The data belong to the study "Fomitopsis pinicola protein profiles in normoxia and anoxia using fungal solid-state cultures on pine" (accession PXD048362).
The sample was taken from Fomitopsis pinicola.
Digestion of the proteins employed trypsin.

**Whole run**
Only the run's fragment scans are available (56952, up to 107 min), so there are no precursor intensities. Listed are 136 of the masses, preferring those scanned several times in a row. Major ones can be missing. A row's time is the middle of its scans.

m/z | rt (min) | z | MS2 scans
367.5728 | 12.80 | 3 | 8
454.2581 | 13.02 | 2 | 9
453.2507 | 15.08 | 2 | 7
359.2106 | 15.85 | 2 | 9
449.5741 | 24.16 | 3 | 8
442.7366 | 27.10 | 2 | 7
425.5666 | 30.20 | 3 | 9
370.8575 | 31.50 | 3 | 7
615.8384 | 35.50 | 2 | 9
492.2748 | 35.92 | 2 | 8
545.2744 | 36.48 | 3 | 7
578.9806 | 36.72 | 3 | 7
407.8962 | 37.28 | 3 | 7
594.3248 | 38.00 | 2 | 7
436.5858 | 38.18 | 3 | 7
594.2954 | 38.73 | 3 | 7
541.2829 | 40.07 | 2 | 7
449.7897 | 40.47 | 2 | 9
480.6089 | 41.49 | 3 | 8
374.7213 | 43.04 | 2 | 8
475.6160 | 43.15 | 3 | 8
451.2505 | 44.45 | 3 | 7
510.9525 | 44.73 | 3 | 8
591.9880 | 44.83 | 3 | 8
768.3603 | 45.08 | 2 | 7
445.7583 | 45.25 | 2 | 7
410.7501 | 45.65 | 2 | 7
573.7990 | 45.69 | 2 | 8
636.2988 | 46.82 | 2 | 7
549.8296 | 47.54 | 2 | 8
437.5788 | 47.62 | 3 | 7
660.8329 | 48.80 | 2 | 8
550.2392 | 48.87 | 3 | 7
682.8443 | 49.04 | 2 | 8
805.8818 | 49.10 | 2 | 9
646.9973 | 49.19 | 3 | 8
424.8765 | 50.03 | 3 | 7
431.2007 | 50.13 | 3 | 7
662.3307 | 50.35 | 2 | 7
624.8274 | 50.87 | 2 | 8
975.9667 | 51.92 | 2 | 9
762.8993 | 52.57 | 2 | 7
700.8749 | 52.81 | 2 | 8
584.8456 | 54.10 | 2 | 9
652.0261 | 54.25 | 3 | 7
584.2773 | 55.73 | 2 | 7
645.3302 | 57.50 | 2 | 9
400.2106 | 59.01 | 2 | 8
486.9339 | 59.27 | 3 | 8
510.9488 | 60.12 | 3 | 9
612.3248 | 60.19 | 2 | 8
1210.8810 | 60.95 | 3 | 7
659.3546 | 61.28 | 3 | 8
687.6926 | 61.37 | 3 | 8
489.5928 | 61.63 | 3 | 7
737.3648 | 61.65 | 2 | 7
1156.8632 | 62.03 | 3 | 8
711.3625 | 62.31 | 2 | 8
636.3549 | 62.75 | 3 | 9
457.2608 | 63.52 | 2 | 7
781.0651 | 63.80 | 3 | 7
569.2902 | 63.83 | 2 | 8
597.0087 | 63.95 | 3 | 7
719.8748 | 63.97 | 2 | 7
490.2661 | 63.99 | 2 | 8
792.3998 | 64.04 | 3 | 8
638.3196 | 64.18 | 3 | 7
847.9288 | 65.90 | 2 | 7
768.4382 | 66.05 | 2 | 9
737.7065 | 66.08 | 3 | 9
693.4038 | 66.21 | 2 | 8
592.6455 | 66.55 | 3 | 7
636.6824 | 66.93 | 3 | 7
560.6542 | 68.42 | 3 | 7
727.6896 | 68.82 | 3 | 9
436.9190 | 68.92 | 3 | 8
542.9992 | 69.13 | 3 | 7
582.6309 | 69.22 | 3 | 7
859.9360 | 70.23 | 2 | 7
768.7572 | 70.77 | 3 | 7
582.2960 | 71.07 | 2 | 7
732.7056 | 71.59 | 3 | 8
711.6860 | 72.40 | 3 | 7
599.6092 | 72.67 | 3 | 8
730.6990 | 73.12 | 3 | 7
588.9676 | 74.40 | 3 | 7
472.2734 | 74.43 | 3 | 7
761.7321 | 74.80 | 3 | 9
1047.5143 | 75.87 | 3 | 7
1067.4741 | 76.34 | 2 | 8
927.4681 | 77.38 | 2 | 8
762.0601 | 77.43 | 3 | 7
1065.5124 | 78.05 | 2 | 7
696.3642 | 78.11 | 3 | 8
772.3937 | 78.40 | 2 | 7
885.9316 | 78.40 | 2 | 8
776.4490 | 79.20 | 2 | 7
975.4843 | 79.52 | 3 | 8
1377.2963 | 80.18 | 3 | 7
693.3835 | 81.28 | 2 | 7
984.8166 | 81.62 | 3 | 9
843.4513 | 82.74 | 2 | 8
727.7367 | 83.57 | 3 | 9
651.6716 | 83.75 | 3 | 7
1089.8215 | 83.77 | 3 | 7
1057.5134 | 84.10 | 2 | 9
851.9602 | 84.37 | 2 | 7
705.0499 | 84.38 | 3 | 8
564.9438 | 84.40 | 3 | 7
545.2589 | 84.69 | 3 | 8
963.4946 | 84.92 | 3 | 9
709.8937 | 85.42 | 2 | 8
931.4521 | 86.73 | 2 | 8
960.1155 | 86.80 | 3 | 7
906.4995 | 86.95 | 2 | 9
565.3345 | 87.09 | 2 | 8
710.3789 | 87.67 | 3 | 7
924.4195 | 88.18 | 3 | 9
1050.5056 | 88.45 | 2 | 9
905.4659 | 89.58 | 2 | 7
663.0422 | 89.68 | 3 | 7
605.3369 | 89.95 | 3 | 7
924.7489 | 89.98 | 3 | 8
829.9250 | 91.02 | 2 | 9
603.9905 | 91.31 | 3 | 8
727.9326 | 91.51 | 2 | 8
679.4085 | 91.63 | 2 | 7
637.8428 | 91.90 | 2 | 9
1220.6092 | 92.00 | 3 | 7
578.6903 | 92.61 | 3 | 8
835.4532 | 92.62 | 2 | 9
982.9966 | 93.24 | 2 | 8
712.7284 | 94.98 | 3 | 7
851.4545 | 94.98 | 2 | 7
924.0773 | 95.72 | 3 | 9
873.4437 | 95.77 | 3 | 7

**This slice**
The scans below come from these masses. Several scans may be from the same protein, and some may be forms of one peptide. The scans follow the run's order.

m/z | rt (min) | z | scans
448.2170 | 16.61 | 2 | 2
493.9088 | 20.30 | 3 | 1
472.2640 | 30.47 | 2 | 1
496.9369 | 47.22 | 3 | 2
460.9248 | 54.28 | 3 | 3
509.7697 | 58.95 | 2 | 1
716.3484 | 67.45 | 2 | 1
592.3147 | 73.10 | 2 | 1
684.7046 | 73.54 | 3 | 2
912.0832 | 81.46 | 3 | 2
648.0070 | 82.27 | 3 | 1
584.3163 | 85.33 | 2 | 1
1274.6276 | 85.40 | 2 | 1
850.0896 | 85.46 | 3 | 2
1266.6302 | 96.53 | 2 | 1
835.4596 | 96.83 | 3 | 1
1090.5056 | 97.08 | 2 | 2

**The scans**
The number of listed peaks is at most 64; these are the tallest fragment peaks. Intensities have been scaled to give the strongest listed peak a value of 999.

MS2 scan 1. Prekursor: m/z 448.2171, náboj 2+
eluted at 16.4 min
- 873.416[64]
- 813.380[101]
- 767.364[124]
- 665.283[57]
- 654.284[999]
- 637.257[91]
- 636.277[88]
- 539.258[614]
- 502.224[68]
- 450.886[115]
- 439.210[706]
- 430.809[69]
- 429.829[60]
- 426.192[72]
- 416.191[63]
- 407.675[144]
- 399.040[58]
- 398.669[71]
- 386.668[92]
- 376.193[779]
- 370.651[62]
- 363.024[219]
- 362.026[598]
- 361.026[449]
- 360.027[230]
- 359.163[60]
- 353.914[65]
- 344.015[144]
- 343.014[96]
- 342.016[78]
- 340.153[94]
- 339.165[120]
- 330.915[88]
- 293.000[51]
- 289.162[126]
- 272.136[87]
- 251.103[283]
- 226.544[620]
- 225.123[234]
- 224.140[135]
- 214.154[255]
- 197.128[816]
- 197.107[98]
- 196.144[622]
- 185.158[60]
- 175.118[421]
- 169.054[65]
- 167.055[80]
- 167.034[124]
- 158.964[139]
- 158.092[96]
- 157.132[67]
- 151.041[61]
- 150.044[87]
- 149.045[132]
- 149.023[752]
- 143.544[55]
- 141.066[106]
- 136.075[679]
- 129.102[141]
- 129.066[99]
What it could be:
1. QLDYSNR: 99%
From: Importin-95 (FOMPIDRAFT_1025098, S8F6Q1, Fomitopsis schrenkii)
Peaks accounted for:
immonium Y 136.075
y1-NH3+ 158.092
y1+ 175.118
a2+ 214.154
b2-H2O+ 224.140
b2-NH3+ 225.123
int(YS) 251.103
y2-NH3+ 272.136
y2+ 289.162
b3-H2O+ 339.165
b3-NH3+ 340.153
y3-NH3+ 359.163
y3+ 376.193
precursor-H2O++ 439.210
b4-H2O+ 502.224
y4+ 539.258
y5-H2O+ 636.277
y5-NH3+ 637.257
y5+ 654.284
y6+ 767.364

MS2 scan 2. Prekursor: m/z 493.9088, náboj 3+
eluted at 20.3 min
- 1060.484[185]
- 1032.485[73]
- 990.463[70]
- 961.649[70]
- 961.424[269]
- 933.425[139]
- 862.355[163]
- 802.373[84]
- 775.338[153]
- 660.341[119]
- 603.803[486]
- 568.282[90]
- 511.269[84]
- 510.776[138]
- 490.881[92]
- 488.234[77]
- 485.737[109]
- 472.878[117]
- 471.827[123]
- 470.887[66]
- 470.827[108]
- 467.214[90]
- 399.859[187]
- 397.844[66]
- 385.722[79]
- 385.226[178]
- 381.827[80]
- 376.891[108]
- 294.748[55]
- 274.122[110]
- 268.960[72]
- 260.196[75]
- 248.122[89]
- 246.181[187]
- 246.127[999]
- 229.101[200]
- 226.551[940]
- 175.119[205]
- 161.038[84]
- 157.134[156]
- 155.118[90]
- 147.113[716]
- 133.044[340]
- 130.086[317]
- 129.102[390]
What it could be:
1. C[Carbamidomethyl]LADSERTDSVVK: 99%
From: Importin-95 (FOMPIDRAFT_1025098, S8F6Q1, Fomitopsis schrenkii)
Peaks accounted for:
y1-H2O+ 129.102
y1-NH3+ 130.086
a1+ 133.044
y1+ 147.113
a2+ 246.127
y2+ 246.181
b2+ 274.122
b8++ 467.214
precursor-NH3+++ 488.234
y9++ 510.776
y10++ 568.282
y11++ 603.803
y12++ 660.341

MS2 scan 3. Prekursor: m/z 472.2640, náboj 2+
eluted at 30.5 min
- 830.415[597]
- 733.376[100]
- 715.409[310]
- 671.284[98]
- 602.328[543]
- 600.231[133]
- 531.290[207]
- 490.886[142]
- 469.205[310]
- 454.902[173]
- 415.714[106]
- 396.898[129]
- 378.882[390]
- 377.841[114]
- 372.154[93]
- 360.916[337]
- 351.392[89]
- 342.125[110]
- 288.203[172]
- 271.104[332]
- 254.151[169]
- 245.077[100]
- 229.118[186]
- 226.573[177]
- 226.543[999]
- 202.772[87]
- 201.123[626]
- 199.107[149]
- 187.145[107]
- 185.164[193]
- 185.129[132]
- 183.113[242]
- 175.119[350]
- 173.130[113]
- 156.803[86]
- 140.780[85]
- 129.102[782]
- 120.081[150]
What it could be:
1. EVIANELR: 99%
From: HECT-type E3 ubiquitin transferase (FOMPIDRAFT_1045646, S8EIH5, Fomitopsis schrenkii)
Peaks accounted for:
y1+ 175.119
a2+ 201.123
b2+ 229.118
y2+ 288.203
y4+ 531.290
y5+ 602.328
y6+ 715.409

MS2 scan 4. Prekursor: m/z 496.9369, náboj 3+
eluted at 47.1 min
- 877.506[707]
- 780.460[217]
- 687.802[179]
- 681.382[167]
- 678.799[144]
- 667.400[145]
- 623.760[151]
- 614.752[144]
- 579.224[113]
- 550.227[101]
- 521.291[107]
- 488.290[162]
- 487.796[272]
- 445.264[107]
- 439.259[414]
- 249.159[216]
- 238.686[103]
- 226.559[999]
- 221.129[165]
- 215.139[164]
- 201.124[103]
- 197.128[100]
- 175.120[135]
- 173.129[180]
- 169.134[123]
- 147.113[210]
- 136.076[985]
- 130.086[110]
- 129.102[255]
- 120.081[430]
What it could be:
1. VTFTYPVINHAAR: 90%
From: 6-phosphogluconolactonase (FOMPIDRAFT_1021894, S8EG97, Fomitopsis schrenkii)
Peaks accounted for:
immonium F 120.081
immonium Y 136.076
int(PV-CO) 169.134
a2+ 173.129
y1+ 175.120
int(PV) 197.128
b2+ 201.124
y8++ 439.259
y6+ 681.382
y7+ 780.460
y8+ 877.506

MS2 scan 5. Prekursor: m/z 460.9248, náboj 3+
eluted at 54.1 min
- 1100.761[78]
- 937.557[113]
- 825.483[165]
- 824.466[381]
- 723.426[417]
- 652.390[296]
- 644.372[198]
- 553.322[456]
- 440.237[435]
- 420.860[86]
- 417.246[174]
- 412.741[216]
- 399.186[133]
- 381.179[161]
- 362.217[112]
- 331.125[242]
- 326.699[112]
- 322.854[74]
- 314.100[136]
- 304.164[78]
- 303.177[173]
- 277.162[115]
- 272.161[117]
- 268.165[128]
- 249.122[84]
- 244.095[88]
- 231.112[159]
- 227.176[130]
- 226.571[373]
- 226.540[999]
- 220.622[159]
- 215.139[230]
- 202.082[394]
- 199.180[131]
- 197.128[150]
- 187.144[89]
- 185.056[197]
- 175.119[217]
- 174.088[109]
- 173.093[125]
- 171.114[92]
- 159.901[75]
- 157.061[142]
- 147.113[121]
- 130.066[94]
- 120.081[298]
What it could be:
1. SNEILTAVIHGAR: 99%
From: Importin-95 (FOMPIDRAFT_1025098, S8F6Q1, Fomitopsis schrenkii)
Peaks accounted for:
int(AV) 171.114
int(TA) 173.093
a2+ 174.088
y1+ 175.119
b2-NH3+ 185.056
int(LT-CO) 187.144
int(LT-H2O) 197.128
int(IL-CO) 199.180
b2+ 202.082
int(LT) 215.139
y4++ 220.622
int(IL) 227.176
int(NE) 244.095
int(TAV) 272.161
y5++ 277.162
y3+ 303.177
b3-NH3+ 314.100
y6++ 326.699
b3+ 331.125
y7++ 362.217
y8++ 412.741
y4+ 440.237
y5+ 553.322
y6+ 652.390
y7+ 723.426
y9+ 937.557

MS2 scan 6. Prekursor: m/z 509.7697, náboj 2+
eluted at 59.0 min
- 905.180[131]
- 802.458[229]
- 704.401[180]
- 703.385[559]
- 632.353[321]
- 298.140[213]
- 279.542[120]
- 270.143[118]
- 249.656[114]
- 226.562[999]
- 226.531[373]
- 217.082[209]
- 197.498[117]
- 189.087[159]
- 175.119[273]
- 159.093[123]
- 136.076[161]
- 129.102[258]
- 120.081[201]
What it could be:
1. DTVAWTLGR: 99%
From: Importin-95 (FOMPIDRAFT_1025098, S8F6Q1, Fomitopsis schrenkii)
Peaks accounted for:
immonium W 159.093
y1+ 175.119
a2+ 189.087
b2+ 217.082
b3-H2O+ 298.140
y5+ 632.353
y6+ 703.385
y7+ 802.458

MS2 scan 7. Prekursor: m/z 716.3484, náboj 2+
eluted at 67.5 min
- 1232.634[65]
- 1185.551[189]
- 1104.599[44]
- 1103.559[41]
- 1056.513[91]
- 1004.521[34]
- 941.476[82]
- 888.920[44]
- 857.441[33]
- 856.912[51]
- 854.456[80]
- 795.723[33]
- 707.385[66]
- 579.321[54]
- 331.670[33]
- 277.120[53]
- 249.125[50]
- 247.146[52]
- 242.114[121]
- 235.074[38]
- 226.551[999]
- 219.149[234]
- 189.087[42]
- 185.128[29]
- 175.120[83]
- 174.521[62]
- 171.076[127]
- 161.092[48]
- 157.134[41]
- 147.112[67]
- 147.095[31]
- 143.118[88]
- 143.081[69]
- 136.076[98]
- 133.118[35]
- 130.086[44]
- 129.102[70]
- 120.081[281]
What it could be:
1. VFEDSFQYLQR: 99%
From: HECT-type E3 ubiquitin transferase (FOMPIDRAFT_1045646, S8EIH5, Fomitopsis schrenkii)
Peaks accounted for:
immonium F 120.081
immonium Y 136.076
y1+ 175.120
a2+ 219.149
b2+ 247.146
y4+ 579.321
y5+ 707.385
y6+ 854.456
y7+ 941.476
y8+ 1056.513
y9+ 1185.551

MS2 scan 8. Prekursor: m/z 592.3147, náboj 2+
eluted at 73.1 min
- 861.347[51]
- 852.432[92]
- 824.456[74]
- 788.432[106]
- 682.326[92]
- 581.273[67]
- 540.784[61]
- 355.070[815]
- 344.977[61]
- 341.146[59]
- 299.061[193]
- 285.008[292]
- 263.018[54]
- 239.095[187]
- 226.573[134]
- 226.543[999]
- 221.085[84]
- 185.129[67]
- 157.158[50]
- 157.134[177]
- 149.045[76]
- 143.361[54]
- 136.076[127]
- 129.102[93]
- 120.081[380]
What it could be:
1. ALFGLTVM[Oxidation]GMK: 45%
2. ALFGLTVMGM[Oxidation]K: 40%
The site of the modification is ambiguous.
From: Importin-95 (FOMPIDRAFT_1025098, S8F6Q1, Fomitopsis schrenkii)
Peaks accounted for (top candidate):
immonium F 120.081
y1-H2O+ 129.102
a2+ 157.134
b2+ 185.129
y5+ 581.273
y6+ 682.326
y8-CH4SO+ 788.432
y8+ 852.432

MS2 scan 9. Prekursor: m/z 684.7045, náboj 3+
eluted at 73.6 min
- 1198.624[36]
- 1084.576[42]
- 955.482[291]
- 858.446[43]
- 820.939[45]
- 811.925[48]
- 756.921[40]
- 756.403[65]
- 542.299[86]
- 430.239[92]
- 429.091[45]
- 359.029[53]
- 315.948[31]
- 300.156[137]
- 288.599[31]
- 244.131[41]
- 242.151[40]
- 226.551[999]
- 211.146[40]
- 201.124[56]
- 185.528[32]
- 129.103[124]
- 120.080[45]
What it could be:
1. ADILQTVLDKPEEGLPASR: 90%
From: 6-phosphogluconolactonase (FOMPIDRAFT_1021894, S8EG97, Fomitopsis schrenkii)
Peaks accounted for:
b3+ 300.156
y4+ 430.239
y10++ 542.299
y14++ 756.403
b15++ 811.925
y8+ 858.446
y9+ 955.482
y11+ 1198.624

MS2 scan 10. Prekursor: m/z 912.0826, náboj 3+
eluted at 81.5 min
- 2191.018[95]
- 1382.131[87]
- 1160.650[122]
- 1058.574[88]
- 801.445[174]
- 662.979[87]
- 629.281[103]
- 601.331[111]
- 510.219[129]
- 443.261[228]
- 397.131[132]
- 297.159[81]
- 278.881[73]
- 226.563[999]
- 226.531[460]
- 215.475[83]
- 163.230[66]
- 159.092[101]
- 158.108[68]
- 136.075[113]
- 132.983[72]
What it could be:
1. [Gln->pyro-Glu]-QSESLTDQDSGEEWTGTVSIGTPAQK: 60%
From: Peptidase A1 domain-containing protein (FOMPIDRAFT_1022155, S8FS77, Fomitopsis schrenkii), if the peptide is right
Peaks accounted for:
immonium W 159.092
b4-H2O+ 397.131
y4+ 443.261
b5-H2O+ 510.219
y6+ 601.331
b6+ 629.281
y8+ 801.445
y11+ 1058.574

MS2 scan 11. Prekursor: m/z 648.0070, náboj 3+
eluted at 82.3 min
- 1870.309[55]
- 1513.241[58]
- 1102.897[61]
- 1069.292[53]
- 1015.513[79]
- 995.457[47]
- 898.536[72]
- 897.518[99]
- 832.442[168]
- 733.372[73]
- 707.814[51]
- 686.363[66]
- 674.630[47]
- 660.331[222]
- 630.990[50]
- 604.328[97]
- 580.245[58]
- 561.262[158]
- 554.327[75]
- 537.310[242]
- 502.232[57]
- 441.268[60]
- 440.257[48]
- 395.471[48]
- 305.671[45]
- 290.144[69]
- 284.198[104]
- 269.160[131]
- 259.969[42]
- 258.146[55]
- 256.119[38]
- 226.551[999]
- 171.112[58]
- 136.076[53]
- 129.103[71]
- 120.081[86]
What it could be:
1. MEQLLALQNQIVGVDDR: 90%
From: Importin-95 (FOMPIDRAFT_1025098, S8F6Q1, Fomitopsis schrenkii)
Peaks accounted for:
y2+ 290.144
b4+ 502.232
y5+ 561.262
y16+++ 604.328
y6+ 660.331
y9+ 1015.513

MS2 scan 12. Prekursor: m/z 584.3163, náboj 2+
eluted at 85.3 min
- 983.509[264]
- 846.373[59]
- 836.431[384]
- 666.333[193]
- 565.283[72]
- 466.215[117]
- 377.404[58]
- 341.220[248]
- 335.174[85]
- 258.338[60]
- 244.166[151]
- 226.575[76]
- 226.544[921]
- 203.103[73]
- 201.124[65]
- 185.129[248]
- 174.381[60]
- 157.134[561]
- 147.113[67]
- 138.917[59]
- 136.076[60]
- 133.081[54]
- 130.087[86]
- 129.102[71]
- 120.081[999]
What it could be:
1. ALFGLTVMGMK: 99%
From: Importin-95 (FOMPIDRAFT_1025098, S8F6Q1, Fomitopsis schrenkii)
Peaks accounted for:
immonium F 120.081
y1-H2O+ 129.102
y1-NH3+ 130.087
y1+ 147.113
a2+ 157.134
b2+ 185.129
int(TV) 201.124
y3+ 335.174
y4+ 466.215
y5+ 565.283
y6+ 666.333
y8+ 836.431
y9+ 983.509

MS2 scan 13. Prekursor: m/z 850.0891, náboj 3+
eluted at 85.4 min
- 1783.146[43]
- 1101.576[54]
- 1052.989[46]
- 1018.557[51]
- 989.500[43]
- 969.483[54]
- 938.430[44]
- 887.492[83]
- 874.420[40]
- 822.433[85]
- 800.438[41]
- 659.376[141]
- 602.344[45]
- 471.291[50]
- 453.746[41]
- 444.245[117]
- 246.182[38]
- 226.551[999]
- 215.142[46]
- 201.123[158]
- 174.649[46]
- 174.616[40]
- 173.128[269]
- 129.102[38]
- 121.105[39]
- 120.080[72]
What it could be:
1. TVASGFDTIIDSGTTLM[Oxidation]YGPTSAVK: 90%
From: Peptidase A1 domain-containing protein (FOMPIDRAFT_1022155, S8FS77, Fomitopsis schrenkii)
Peaks accounted for:
immonium F 120.080
y1-H2O+ 129.102
a2+ 173.128
b2+ 201.123
y2+ 246.182
y6+ 602.344
y7+ 659.376
y8+ 822.433
b9-H2O+ 874.420
y9+ 969.483
y10-CH4SO+ 1018.557

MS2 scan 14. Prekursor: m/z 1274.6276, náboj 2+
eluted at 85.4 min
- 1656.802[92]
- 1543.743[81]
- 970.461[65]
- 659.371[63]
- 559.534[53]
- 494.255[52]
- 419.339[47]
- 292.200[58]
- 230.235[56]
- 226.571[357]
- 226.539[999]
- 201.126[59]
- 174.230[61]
What it could be:
1. TVASGFDTIIDSGTTLM[Oxidation]YGPTSAVK: 60%
From: Peptidase A1 domain-containing protein (FOMPIDRAFT_1022155, S8FS77, Fomitopsis schrenkii), if the peptide is right
Peaks accounted for:
b2+ 201.126
y7+ 659.371
y15+ 1543.743
y16+ 1656.802

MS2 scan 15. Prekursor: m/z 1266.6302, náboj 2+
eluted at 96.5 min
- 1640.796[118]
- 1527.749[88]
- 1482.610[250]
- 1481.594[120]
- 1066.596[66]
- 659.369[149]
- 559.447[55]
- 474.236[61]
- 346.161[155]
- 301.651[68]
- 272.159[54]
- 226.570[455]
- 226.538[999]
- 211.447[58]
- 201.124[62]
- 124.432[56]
What it could be:
1. TVASGFDTIIDSGTTLMYGPTSAVK: 60%
From: Peptidase A1 domain-containing protein (FOMPIDRAFT_1022155, S8FS77, Fomitopsis schrenkii), if the peptide is right
Peaks accounted for:
b2+ 201.124
b3+ 272.159
y7+ 659.369
y15+ 1527.749
y16+ 1640.796

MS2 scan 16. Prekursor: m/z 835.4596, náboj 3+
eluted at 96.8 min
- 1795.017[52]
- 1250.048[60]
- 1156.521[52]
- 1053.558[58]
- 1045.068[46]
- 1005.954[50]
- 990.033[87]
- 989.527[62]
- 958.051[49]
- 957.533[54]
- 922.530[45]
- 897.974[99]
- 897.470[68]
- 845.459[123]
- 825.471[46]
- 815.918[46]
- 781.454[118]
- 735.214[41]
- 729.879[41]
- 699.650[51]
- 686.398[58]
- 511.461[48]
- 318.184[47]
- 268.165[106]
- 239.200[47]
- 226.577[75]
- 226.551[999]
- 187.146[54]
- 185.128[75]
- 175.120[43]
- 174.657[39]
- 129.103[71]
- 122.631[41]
What it could be:
1. IATLQAIGFIC[Carbamidomethyl]ETIKPEILAM[Oxidation]R: 90%
From: Importin-95 (FOMPIDRAFT_1025098, S8F6Q1, Fomitopsis schrenkii)
Peaks accounted for:
y1+ 175.120
b2+ 185.128
b3-H2O+ 268.165
y12-H2O++ 729.879
y7-CH4SO+ 781.454
y7+ 845.459
y15++ 897.470
y15++ M+1 897.974
y17-CH4SO++ 957.533
y17++ 989.527
y17++ M+1 990.033
y18++ 1053.558

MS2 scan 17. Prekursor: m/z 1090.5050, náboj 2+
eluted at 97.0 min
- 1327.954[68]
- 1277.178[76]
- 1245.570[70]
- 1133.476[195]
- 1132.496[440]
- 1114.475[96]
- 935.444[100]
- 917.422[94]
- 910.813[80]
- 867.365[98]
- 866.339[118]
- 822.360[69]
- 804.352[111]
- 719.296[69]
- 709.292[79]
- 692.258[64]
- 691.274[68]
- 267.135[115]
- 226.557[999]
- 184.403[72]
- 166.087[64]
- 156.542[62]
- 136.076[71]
What it could be: unknown

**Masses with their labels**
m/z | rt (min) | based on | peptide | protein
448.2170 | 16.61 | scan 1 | QLDYSNR | Importin-95 (S8F6Q1)
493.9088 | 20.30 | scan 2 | C[Carbamidomethyl]LADSERTDSVVK | Importin-95 (S8F6Q1)
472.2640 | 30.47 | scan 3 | EVIANELR | HECT-type E3 ubiquitin transferase (S8EIH5)
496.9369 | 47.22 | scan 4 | VTFTYPVINHAAR | 6-phosphogluconolactonase (S8EG97)
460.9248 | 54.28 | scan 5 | SNEILTAVIHGAR | Importin-95 (S8F6Q1)
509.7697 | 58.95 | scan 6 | DTVAWTLGR | Importin-95 (S8F6Q1)
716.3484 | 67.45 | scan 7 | VFEDSFQYLQR | HECT-type E3 ubiquitin transferase (S8EIH5)
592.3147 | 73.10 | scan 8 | ALFGLTVM[Oxidation]GMK (site uncertain) | Importin-95 (S8F6Q1)
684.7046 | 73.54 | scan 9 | ADILQTVLDKPEEGLPASR | 6-phosphogluconolactonase (S8EG97)
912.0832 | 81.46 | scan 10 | [Gln->pyro-Glu]-QSESLTDQDSGEEWTGTVSIGTPAQK (uncertain) | Peptidase A1 domain-containing protein (S8FS77), if the peptide is right
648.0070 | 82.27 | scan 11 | MEQLLALQNQIVGVDDR | Importin-95 (S8F6Q1)
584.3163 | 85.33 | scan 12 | ALFGLTVMGMK | Importin-95 (S8F6Q1)
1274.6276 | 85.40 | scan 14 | TVASGFDTIIDSGTTLM[Oxidation]YGPTSAVK (uncertain) | Peptidase A1 domain-containing protein (S8FS77), if the peptide is right
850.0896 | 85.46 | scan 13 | TVASGFDTIIDSGTTLM[Oxidation]YGPTSAVK | Peptidase A1 domain-containing protein (S8FS77)
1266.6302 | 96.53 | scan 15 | TVASGFDTIIDSGTTLMYGPTSAVK (uncertain) | Peptidase A1 domain-containing protein (S8FS77), if the peptide is right
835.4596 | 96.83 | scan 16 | IATLQAIGFIC[Carbamidomethyl]ETIKPEILAM[Oxidation]R | Importin-95 (S8F6Q1)
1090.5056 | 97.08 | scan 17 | no label | -

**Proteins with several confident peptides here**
- Scans 1, 2, 5, 6, 8, 11, 12 and 16: 7 peptides of Importin-95 (FOMPIDRAFT_1025098, S8F6Q1, Fomitopsis schrenkii). These scans cover residues 73-79, 148-182, 259-269, 426-434, 553-569 and 793-805 of its 862 residues.
- Scans 3 and 7: 2 peptides of HECT-type E3 ubiquitin transferase (FOMPIDRAFT_1045646, S8EIH5, Fomitopsis schrenkii). These scans cover residues 3082-3089 and 3321-3331 of its 3668 residues.
- Scans 4 and 9: 2 peptides of 6-phosphogluconolactonase (FOMPIDRAFT_1021894, S8EG97, Fomitopsis schrenkii). These scans cover residues 139-151 and 162-180 of its 210 residues.